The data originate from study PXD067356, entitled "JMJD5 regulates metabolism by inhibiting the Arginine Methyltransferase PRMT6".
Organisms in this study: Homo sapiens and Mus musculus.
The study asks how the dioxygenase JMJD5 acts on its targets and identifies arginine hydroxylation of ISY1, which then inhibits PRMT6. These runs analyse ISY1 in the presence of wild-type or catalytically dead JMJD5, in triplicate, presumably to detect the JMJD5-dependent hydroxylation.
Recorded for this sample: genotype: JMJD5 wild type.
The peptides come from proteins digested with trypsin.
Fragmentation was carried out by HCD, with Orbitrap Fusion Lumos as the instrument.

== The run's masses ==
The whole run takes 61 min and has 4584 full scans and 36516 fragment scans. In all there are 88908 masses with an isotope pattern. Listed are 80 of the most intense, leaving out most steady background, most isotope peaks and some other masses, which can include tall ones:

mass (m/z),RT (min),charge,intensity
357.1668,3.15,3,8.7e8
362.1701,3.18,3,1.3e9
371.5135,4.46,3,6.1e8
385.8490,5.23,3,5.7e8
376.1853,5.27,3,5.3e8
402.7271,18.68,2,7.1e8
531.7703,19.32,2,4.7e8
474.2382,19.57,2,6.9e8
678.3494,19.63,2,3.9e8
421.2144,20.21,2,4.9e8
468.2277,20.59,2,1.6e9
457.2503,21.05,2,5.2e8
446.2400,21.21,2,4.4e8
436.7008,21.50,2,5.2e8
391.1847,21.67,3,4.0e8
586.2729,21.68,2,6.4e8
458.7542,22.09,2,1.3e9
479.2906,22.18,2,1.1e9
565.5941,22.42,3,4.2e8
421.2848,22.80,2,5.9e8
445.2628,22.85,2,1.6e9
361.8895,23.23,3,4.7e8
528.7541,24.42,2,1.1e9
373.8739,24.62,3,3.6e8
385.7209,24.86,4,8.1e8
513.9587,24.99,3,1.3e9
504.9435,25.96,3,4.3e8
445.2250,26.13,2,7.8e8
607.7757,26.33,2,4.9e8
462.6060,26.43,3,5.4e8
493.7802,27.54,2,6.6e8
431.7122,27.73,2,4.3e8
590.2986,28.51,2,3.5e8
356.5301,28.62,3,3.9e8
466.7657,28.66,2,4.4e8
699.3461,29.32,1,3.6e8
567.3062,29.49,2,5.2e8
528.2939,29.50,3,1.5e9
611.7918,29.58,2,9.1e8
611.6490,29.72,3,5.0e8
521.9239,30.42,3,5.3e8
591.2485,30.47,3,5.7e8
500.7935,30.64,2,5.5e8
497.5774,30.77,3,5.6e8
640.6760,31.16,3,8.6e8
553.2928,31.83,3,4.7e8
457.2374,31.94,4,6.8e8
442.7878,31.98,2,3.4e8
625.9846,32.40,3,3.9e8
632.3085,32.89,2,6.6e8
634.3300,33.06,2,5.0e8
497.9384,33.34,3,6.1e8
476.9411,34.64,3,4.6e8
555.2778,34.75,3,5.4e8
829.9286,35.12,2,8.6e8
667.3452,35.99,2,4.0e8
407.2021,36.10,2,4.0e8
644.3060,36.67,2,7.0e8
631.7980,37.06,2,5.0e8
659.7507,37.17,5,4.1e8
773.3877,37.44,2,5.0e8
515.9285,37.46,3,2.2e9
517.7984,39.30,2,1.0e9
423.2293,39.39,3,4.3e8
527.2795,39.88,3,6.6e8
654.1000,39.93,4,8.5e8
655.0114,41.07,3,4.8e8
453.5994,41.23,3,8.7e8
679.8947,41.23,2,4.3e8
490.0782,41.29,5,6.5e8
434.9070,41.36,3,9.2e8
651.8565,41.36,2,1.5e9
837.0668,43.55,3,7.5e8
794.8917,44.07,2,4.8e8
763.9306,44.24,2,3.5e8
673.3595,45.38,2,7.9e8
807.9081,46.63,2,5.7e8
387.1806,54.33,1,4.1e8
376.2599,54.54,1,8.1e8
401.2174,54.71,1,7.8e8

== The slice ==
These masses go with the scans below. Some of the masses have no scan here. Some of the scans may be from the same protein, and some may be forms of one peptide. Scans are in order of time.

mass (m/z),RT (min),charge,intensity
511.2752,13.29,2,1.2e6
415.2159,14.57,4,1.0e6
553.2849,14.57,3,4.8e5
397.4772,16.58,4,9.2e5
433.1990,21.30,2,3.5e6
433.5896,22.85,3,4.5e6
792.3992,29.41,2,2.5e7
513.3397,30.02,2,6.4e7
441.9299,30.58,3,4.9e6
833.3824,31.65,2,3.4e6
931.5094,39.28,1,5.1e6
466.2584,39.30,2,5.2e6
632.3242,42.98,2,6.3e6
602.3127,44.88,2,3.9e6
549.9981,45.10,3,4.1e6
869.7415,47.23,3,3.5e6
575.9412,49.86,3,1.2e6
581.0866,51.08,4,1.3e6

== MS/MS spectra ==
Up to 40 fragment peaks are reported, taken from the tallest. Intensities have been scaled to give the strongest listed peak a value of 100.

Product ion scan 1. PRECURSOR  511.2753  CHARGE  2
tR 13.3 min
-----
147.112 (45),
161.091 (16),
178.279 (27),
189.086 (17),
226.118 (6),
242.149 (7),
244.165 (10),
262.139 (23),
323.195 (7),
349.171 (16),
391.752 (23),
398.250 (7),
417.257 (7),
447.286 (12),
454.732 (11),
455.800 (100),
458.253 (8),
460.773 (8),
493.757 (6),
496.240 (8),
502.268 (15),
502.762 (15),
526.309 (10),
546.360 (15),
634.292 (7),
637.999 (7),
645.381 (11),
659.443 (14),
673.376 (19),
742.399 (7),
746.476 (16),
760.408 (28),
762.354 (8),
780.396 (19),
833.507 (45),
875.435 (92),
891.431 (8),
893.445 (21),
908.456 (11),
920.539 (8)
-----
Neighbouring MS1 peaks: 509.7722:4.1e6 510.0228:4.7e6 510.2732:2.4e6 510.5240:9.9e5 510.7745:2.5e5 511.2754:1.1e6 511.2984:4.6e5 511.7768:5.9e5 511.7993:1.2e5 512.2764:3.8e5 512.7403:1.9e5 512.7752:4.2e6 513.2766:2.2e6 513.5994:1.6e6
Candidate sequences:
* LQRQFSDK: almost certain, 99%
Peak annotations: y1 at 147.112; y2 at 262.139; y3 at 349.171; y4 at 496.240; y6 at 780.396; y7 at 908.456; y7(2+) at 454.732; b2 at 242.149; b3 at 398.250; b4 at 526.309; b5 at 673.376; b6 at 760.408; b7 at 875.435; y7-NH3 at 891.431; b6-H2O at 742.399; a5 at 645.381; prec-H2O(2+) at 502.268; prec-NH3(2+) at 502.762

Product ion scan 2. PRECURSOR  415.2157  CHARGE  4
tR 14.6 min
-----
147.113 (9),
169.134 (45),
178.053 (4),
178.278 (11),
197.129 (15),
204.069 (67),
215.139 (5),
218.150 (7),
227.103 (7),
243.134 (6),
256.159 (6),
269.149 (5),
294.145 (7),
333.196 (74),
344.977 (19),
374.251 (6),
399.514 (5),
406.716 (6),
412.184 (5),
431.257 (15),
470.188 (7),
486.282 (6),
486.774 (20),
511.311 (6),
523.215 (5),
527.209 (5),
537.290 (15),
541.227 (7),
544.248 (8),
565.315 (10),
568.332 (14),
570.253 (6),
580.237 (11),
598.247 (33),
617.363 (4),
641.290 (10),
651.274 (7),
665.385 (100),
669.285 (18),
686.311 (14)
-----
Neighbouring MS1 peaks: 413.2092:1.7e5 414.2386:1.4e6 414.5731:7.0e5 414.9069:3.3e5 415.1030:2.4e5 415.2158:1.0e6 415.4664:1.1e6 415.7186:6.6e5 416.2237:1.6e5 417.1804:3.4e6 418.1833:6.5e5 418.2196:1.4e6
Candidate sequences:
* APEGGEGAQPVPGHARK: almost certain, 99%
Peak annotations: y1 at 147.113; y3 at 374.251; y4 at 511.311; y4(2+) at 256.159; y5 at 568.332; y6 at 665.385; y6(2+) at 333.196; y8(2+) at 431.257; b5 at 412.184; b6 at 541.227; b7 at 598.247; b8 at 669.285; y9-NH3(2+) at 486.774; b6-H2O at 523.215; b7-H2O at 580.237; b8-H2O at 651.274; a7 at 570.253; a8 at 641.290; internal-PV-CO at 169.134; internal-PV at 197.129; internal-PE at 227.103; internal-PEGGE at 470.188; internal-PEGGEG at 527.209

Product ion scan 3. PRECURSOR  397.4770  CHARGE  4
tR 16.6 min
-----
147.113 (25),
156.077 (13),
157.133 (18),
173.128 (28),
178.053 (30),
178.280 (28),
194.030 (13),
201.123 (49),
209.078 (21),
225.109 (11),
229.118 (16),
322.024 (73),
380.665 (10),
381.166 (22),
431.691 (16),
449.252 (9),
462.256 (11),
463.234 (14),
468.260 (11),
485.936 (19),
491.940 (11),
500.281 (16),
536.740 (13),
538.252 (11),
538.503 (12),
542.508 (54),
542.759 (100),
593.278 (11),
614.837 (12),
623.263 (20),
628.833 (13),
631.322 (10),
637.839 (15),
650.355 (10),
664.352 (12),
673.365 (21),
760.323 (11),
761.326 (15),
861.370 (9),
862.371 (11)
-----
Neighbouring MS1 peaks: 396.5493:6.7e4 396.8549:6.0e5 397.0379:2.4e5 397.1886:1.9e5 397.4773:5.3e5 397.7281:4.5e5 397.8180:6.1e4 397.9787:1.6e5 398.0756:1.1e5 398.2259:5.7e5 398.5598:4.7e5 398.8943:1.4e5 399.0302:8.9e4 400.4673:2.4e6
Candidate sequences: no peptide assigned

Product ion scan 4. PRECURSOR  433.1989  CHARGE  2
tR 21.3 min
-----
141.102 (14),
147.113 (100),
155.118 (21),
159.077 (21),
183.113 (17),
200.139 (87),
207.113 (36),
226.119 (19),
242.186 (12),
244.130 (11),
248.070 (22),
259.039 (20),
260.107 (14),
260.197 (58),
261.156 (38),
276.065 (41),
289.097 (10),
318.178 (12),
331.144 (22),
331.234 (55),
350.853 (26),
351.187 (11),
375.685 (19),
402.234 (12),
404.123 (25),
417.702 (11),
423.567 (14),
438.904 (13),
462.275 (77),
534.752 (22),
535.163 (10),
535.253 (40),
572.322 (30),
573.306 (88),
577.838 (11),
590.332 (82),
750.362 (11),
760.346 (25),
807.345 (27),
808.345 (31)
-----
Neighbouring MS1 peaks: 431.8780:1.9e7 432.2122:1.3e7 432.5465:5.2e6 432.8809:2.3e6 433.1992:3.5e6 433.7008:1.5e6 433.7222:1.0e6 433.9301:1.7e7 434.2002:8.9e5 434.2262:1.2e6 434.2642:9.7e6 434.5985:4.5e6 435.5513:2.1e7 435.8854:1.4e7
Candidate sequences:
* DC(cam)QMALK: almost certain, 99%
Peak annotations: y1 at 147.113; y2 at 260.197; y3 at 331.234; y4 at 462.275; y5 at 590.332; y6 at 750.362; y6(2+) at 375.685; b2 at 276.065; b3 at 404.123; b4 at 535.163; y2-H2O at 242.186; y5-NH3 at 573.306; a2 at 248.070; internal-QM at 260.107; internal-C(cam)Q at 289.097; internal-QMA at 331.144

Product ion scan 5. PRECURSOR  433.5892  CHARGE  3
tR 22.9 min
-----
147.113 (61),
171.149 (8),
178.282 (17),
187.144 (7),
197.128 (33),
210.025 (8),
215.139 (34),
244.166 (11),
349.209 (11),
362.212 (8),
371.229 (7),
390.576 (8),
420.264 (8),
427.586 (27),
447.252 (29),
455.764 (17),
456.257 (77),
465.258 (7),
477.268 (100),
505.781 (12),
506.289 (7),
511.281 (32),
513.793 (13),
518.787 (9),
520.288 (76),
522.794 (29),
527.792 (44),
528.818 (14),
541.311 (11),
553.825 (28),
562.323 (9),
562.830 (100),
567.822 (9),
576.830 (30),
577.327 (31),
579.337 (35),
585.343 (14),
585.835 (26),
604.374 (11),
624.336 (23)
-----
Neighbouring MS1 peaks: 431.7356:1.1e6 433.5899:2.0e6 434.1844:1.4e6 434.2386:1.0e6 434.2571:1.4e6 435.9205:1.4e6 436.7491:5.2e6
Candidate sequences:
* EIQRLRDQLK: highly likely, 90%
Peak annotations: y1 at 147.113; y8(2+) at 528.818; y9(3+) at 390.576; b7(2+) at 456.257; b8(2+) at 520.288; b9(2+) at 576.830; y3-NH3 at 371.229; b7-H2O(2+) at 447.252; b8-H2O(2+) at 511.281; b9-H2O(2+) at 567.822; a2 at 215.139; prec-H2O(3+) at 427.586; b9(2+) iso1 at 577.327

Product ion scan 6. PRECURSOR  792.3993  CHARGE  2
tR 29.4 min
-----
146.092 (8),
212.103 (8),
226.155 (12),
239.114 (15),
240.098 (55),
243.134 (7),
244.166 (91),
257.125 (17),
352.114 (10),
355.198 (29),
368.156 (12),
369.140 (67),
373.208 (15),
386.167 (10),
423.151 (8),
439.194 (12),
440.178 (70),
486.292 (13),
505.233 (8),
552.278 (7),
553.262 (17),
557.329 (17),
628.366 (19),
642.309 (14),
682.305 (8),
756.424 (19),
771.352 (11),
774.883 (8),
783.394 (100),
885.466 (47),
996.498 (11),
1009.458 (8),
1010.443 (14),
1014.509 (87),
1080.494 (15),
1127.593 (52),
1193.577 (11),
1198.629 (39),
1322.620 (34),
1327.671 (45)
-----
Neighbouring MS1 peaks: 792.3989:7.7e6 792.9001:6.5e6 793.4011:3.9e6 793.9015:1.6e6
Candidate sequences:
* QQEALEEQAALEPK: almost certain, 99%
Peak annotations: y2 at 244.166; y3 at 373.208; y4 at 486.292; y5 at 557.329; y6 at 628.366; y7 at 756.424; y8 at 885.466; y9 at 1014.509; y10 at 1127.593; y11 at 1198.629; y12 at 1327.671; b2 at 257.125; b3 at 386.167; y2-H2O at 226.155; y3-H2O at 355.198; y9-H2O at 996.498; b2-H2O at 239.114; b2-NH3 at 240.098; b3-H2O at 368.156; b3-NH3 at 369.140; b4-H2O at 439.194; b4-NH3 at 440.178; b5-H2O at 552.278; b5-NH3 at 553.262; b6-NH3 at 682.305; b9-H2O at 1009.458; b9-NH3 at 1010.443; b10-H2O at 1080.494; b11-H2O at 1193.577; b12-H2O at 1322.620; prec-H2O(2+) at 783.394; internal-LE at 243.134

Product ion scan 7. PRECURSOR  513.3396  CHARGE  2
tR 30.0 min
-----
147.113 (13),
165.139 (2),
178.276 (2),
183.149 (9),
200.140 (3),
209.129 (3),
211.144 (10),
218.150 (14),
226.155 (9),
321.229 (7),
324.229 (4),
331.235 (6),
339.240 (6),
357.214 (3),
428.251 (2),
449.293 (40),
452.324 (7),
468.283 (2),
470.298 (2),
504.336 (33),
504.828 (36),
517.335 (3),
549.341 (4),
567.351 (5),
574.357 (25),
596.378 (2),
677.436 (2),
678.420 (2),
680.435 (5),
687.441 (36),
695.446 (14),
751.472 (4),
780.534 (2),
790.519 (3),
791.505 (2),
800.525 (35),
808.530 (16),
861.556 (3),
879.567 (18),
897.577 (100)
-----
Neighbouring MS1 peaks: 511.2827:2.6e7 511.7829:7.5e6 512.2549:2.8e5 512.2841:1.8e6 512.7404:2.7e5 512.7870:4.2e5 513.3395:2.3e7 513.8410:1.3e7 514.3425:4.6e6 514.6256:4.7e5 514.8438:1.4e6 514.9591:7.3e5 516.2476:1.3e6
Candidate sequences:
* KPLIGTVVAK: almost certain, 99%
Peak annotations: y1 at 147.113; y2 at 218.150; y5 at 517.335; y6 at 574.357; y7 at 687.441; y8 at 800.525; y9 at 897.577; y9(2+) at 449.293; b2 at 226.155; b3 at 339.240; b4 at 452.324; b8 at 808.530; b9 at 879.567; y2-H2O at 200.140; b2-NH3 at 209.129; b3-H2O at 321.229; b8-H2O at 790.519; b8-NH3 at 791.505; b9-H2O at 861.556; a8 at 780.534; prec-H2O(2+) at 504.336; prec-NH3(2+) at 504.828; internal-PL-CO at 183.149; internal-PL at 211.144; internal-PLI at 324.229; internal-GTVV at 357.214

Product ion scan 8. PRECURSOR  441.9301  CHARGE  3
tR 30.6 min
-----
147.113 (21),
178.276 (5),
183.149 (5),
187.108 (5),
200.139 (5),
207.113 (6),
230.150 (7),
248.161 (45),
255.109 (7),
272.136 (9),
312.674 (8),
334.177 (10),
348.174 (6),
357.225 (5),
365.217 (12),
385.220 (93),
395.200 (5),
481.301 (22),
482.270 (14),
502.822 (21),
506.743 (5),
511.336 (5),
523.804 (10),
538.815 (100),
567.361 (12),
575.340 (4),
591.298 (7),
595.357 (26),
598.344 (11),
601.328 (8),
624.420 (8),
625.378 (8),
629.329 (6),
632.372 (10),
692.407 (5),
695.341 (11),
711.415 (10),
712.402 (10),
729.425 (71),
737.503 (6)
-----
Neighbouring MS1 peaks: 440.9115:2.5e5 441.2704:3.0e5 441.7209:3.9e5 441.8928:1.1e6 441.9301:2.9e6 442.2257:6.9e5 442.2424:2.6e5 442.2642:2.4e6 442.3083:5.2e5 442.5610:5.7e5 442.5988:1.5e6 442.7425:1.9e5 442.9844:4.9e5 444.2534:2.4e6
Candidate sequences:
* DRLPLPLRDTK: almost certain, 99%
Peak annotations: y1 at 147.113; y2 at 248.161; y5 at 632.372; y6 at 729.425; y6(2+) at 365.217; b2 at 272.136; b3 at 385.220; b4 at 482.270; b5 at 595.357; b6 at 692.407; b8(2+) at 481.301; b9(2+) at 538.815; y2-H2O at 230.150; y6-H2O at 711.415; y6-NH3 at 712.402; b2-NH3 at 255.109; a3 at 357.225; a5 at 567.361

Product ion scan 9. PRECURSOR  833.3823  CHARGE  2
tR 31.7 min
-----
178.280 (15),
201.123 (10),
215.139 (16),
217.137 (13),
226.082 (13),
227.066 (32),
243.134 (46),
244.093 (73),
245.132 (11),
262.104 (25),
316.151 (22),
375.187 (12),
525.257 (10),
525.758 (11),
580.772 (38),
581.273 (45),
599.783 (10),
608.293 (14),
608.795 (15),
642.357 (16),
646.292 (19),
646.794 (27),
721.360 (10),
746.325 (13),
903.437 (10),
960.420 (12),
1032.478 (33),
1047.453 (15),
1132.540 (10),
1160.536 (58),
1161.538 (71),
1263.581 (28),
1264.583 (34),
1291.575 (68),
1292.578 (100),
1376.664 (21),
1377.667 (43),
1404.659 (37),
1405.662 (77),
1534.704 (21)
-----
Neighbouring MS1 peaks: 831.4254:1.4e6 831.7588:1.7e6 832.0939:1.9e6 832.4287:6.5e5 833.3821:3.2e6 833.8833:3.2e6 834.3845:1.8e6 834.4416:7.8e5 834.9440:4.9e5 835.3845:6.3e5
Candidate sequences:
* LSDVARTC(cam)EQMLEN: about even, 50%
* ISDVARTC(cam)EQMLEN: about even, 50%
Peak annotations (first sequence): y2 at 262.104; y3 at 375.187; b2 at 201.123; b3 at 316.151; b6 at 642.357; b8 at 903.437; b9 at 1032.478; b10 at 1160.536; b10(2+) at 580.772; b11 at 1291.575; b11(2+) at 646.292; b12 at 1404.659; y2-H2O at 244.093; a10 at 1132.540; a11 at 1263.581; a12 at 1376.664; b10(2+) iso1 at 581.273; b11(2+) iso1 at 646.794; b10 iso1 at 1161.538; a11 iso1 at 1264.583; b11 iso1 at 1292.578

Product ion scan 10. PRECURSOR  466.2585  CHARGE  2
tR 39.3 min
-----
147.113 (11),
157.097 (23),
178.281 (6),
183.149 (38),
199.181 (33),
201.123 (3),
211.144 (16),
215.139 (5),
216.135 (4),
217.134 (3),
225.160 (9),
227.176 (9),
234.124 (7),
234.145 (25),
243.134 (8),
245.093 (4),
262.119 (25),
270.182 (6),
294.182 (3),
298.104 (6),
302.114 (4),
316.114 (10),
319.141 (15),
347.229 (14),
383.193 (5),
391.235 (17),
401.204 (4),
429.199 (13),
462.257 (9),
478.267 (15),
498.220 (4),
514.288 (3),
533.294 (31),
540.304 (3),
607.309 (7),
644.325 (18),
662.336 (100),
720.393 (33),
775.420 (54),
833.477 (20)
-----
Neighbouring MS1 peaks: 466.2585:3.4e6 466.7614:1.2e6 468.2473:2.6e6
Candidate sequences:
* (carb)-LIEADISK: highly likely, 90%
Peak annotations: y1 at 147.113; y2 at 234.145; y3 at 347.229; y4 at 462.257; y5 at 533.294; y6 at 662.336; y7 at 775.420; b1 at 157.097; b2 at 270.182; y2-H2O at 216.135; y6-H2O at 644.325; internal-IS at 201.123; internal-IE-CO at 215.139; internal-IE at 243.134; internal-EAD-H2O at 298.104; internal-EAD at 316.114; internal-IEAD at 429.199

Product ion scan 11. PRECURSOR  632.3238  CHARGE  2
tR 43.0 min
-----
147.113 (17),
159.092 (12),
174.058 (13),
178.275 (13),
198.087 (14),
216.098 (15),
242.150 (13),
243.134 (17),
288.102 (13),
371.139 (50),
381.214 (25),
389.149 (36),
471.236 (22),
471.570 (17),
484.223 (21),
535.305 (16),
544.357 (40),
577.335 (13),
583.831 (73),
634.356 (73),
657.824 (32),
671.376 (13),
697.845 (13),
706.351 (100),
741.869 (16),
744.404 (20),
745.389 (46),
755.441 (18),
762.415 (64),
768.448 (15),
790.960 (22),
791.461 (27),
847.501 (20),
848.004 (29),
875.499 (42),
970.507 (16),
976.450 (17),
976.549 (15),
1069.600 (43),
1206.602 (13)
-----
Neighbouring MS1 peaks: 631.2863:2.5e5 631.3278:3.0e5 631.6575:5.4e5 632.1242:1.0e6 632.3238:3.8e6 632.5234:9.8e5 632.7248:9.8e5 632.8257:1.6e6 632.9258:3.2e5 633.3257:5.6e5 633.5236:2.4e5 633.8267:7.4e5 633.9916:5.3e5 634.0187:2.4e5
Candidate sequences:
* (ac)-MNTLQGPVSFK: almost certain, 99%
Peak annotations: y1 at 147.113; y3 at 381.214; y5 at 577.335; y6 at 634.356; y7 at 762.415; y8 at 875.499; y9 at 976.549; b1 at 174.058; b2 at 288.102; b3 at 389.149; y7-H2O at 744.404; y7-NH3 at 745.389; b3-H2O at 371.139; b4-H2O at 484.223; internal-NT-H2O at 198.087; internal-NT at 216.098; internal-LQ at 242.150

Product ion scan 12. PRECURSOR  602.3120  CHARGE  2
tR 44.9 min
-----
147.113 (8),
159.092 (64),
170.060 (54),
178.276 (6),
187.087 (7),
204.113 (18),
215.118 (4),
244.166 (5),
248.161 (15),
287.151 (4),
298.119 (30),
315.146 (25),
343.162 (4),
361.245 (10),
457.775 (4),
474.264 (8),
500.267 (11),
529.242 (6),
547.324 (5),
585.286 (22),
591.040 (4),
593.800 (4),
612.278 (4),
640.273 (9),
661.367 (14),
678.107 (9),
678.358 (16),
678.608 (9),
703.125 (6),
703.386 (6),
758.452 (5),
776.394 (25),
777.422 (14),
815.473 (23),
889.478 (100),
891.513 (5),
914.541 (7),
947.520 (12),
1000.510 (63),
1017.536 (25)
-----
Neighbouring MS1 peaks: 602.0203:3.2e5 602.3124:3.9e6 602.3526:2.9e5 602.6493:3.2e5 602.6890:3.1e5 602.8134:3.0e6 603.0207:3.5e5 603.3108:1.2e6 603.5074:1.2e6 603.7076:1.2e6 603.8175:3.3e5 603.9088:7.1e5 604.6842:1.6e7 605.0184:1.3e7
Candidate sequences:
* WQLDNWLTK: almost certain, 99%
Peak annotations: y1 at 147.113; y2 at 248.161; y3 at 361.245; y4 at 547.324; y5 at 661.367; y6 at 776.394; y7 at 889.478; y8 at 1017.536; b2 at 315.146; y8-NH3 at 1000.510; y8-H2O(2+) at 500.267; b2-NH3 at 298.119; b5-NH3 at 640.273; a2 at 287.151; prec-NH3(2+) at 593.800; internal-LDN at 343.162; internal-LDNW at 529.242; imm W at 159.092

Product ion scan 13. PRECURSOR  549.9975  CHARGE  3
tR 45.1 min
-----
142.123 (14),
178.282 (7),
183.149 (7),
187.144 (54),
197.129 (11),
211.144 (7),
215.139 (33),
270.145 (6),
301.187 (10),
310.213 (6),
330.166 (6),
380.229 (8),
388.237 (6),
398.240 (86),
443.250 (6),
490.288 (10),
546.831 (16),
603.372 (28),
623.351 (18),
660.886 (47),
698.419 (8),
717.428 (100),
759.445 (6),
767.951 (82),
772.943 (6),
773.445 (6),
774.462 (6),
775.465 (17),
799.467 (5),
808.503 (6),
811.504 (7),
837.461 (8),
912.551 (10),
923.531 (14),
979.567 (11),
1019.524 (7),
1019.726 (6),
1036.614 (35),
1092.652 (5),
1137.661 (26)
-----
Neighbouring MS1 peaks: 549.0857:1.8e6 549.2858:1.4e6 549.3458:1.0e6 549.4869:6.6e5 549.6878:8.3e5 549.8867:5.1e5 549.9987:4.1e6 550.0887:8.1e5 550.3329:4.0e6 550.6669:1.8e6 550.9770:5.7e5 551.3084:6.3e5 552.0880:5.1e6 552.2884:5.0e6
Candidate sequences:
* ITLDLLSRIPQPPGK: almost certain, 99%
Peak annotations: y3 at 301.187; y4 at 398.240; y6 at 623.351; y9 at 979.567; y9(2+) at 490.288; y10 at 1092.652; y10(2+) at 546.831; y11(2+) at 603.372; y12(2+) at 660.886; y13(2+) at 717.428; y14(2+) at 767.951; b2 at 215.139; b4 at 443.250; b8 at 912.551; y4-H2O at 380.229; y14-NH3(2+) at 759.445; b2-H2O at 197.129; b3-H2O at 310.213; a2 at 187.144; internal-IP-CO at 183.149; internal-IP at 211.144; internal-TLD at 330.166

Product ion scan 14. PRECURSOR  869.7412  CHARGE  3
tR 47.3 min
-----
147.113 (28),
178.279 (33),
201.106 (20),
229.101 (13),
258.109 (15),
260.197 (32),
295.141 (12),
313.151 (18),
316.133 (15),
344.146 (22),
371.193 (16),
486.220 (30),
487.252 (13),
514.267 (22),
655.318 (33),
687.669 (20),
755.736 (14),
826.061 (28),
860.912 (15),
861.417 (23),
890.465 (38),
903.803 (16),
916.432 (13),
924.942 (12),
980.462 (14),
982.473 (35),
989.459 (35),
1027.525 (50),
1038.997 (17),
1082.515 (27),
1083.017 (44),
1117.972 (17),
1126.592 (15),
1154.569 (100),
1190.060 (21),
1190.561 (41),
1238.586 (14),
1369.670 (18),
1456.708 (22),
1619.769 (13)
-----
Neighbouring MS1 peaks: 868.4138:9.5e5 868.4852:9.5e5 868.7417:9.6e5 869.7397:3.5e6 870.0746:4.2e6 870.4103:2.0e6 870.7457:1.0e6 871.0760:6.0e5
Candidate sequences:
* MPSQSVEQTYSNEVHC(cam)VEEILK: almost certain, 99%
Peak annotations: y1 at 147.113; y2 at 260.197; y7 at 890.465; y8 at 1027.525; y8(2+) at 514.267; y9 at 1126.592; y11 at 1369.670; y12 at 1456.708; y13 at 1619.769; y14(2+) at 860.912; y15(2+) at 924.942; y16(2+) at 989.459; y17(2+) at 1038.997; y18(2+) at 1082.515; y20(2+) at 1190.060; y21(2+) at 1238.586; y21(3+) at 826.061; b2 at 229.101; b3 at 316.133; b19(2+) at 1117.972; y15-NH3(2+) at 916.432; y16-H2O(2+) at 980.462; a2 at 201.106; internal-EQ at 258.109; internal-PSQ-H2O at 295.141; internal-PSQ at 313.151; y14(2+) iso1 at 861.417; y18(2+) iso1 at 1083.017; y20(2+) iso1 at 1190.561

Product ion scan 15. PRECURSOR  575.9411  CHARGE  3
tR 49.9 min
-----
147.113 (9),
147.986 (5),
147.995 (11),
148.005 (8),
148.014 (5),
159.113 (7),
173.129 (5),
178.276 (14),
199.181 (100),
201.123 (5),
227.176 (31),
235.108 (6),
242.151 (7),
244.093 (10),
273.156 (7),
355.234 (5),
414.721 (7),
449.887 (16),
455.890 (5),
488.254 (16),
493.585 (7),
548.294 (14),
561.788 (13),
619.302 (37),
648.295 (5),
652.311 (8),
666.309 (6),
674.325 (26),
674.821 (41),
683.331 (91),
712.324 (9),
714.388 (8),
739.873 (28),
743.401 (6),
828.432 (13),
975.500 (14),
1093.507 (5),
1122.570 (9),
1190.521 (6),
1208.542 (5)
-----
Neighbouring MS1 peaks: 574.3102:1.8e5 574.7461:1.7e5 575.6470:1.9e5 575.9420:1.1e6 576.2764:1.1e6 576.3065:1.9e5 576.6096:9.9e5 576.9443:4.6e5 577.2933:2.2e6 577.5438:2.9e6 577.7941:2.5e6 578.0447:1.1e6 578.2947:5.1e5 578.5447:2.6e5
Candidate sequences: none found

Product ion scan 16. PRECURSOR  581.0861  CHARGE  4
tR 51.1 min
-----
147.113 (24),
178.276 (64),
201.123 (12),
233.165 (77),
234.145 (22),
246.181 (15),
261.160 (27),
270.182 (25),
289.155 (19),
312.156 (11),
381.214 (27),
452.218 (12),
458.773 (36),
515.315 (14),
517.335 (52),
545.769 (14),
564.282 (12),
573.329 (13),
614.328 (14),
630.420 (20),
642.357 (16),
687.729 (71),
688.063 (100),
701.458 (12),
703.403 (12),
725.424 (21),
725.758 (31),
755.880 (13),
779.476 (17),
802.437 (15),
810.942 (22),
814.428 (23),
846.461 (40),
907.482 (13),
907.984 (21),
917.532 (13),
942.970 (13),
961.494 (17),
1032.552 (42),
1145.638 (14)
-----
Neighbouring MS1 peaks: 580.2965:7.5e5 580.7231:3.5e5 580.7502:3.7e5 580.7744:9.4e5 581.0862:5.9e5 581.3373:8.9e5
Candidate sequences:
* FLLERIAPVHIDSEAISALVK: almost certain, 99%
Peak annotations: y1 at 147.113; y2 at 246.181; y5 at 517.335; y6 at 630.420; y7 at 701.458; y9 at 917.532; y10 at 1032.552; y11 at 1145.638; y11(2+) at 573.329; y19(3+) at 687.729; y20(3+) at 725.424; b2 at 261.160; b14(2+) at 810.942; b15(2+) at 846.461; b5-NH3 at 642.357; a2 at 233.165; internal-IS at 201.123; y19(3+) iso1 at 688.063; y20(3+) iso1 at 725.758

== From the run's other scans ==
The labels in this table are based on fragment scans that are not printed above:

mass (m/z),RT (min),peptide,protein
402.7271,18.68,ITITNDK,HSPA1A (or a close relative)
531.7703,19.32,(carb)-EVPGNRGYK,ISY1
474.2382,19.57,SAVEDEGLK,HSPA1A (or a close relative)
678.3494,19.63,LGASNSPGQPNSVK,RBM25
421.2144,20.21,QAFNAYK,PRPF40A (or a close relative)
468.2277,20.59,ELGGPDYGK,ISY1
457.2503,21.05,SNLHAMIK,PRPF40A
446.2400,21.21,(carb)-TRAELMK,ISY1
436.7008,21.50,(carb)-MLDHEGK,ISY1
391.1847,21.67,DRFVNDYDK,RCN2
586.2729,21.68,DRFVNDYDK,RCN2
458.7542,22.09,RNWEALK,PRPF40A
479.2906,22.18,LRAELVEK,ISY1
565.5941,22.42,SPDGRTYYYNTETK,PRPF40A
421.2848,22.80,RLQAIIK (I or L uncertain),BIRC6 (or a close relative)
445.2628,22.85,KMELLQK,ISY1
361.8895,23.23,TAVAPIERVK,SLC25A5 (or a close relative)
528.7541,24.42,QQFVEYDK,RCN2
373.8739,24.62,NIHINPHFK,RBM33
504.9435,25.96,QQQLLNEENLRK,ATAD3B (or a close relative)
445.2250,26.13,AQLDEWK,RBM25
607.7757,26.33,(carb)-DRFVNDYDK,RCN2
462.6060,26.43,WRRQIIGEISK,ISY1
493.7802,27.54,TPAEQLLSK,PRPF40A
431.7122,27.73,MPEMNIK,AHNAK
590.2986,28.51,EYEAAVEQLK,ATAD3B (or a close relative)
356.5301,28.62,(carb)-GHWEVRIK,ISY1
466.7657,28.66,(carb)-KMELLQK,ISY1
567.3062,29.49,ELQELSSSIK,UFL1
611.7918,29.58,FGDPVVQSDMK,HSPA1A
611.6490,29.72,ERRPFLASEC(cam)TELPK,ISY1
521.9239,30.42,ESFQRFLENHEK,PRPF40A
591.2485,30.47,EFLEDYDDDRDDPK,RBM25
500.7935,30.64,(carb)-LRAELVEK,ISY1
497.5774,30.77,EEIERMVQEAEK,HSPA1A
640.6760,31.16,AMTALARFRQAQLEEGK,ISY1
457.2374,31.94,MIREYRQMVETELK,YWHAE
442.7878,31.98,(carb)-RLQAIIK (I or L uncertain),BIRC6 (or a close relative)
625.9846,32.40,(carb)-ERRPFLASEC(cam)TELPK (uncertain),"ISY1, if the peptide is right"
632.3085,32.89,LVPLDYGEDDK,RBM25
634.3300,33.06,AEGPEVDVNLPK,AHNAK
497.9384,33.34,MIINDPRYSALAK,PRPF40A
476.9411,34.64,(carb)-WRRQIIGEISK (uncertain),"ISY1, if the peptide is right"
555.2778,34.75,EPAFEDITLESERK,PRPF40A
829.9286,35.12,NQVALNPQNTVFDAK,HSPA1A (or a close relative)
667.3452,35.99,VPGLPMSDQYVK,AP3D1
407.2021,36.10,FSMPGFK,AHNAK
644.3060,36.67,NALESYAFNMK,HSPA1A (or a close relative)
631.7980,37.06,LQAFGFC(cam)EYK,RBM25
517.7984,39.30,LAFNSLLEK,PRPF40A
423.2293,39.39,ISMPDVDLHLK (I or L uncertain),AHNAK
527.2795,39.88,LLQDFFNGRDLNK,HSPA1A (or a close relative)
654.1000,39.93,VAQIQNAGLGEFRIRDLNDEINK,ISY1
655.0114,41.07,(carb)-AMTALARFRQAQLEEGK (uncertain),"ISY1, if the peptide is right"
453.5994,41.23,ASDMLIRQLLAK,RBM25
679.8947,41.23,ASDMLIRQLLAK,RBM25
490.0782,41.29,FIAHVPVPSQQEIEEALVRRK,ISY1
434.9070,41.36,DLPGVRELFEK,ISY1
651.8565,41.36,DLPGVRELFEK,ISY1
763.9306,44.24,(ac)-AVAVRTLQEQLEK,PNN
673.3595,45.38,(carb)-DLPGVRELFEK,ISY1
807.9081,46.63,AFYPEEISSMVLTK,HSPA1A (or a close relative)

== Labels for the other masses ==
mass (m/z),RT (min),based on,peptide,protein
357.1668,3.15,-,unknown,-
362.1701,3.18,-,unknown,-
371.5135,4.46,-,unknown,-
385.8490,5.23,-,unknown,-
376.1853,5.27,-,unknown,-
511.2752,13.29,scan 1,LQRQFSDK,KIF23
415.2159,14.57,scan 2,APEGGEGAQPVPGHARK,BCOR
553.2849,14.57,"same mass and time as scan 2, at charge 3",APEGGEGAQPVPGHARK,BCOR
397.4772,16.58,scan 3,unknown,-
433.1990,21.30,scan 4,DC(cam)QMALK,MED11
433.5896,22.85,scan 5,EIQRLRDQLK,CEP55
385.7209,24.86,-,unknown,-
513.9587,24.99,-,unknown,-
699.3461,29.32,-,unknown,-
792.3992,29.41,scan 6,QQEALEEQAALEPK,CDK5RAP3
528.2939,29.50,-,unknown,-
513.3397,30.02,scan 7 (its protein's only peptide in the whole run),KPLIGTVVAK,Cdh5 (rests on one peptide)
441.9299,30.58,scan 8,DRLPLPLRDTK,AFF1
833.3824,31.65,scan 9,LSDVARTC(cam)EQMLEN (I or L uncertain),MED11
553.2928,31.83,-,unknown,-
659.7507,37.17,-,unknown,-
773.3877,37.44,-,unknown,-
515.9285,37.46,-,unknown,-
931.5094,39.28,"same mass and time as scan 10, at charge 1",(carb)-LIEADISK,CDK5RAP3
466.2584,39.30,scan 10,(carb)-LIEADISK,CDK5RAP3
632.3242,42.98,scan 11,(ac)-MNTLQGPVSFK,RBAK (or a close relative)
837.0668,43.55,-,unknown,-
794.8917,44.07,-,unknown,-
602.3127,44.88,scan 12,WQLDNWLTK,AFF1
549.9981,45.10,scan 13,ITLDLLSRIPQPPGK,AFF1
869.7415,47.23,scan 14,MPSQSVEQTYSNEVHC(cam)VEEILK,AFF1
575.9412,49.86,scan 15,unknown,-
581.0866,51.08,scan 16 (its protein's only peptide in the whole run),FLLERIAPVHIDSEAISALVK,PDS5A (rests on one peptide)
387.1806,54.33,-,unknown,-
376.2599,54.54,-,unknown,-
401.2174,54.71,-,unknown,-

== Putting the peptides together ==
- Scans 4 and 9: 2 peptides of Mediator of RNA polymerase II transcription subunit 11 (MED11, Q9P086). These scans cover residues 89-95 and 104-117 of its 117 residues.
- Scans 6 and 10: 2 peptides of CDK5 regulatory subunit-associated protein 3 (CDK5RAP3, Q96JB5). These scans cover residues 458-471 and 485-492 of its 506 residues.
- Scans 8, 12, 13 and 14: 4 peptides of AF4/FMR2 family member 1 (AFF1, P51825). These scans cover residues 340-361, 513-521, 737-747 and 765-779 of its 1210 residues.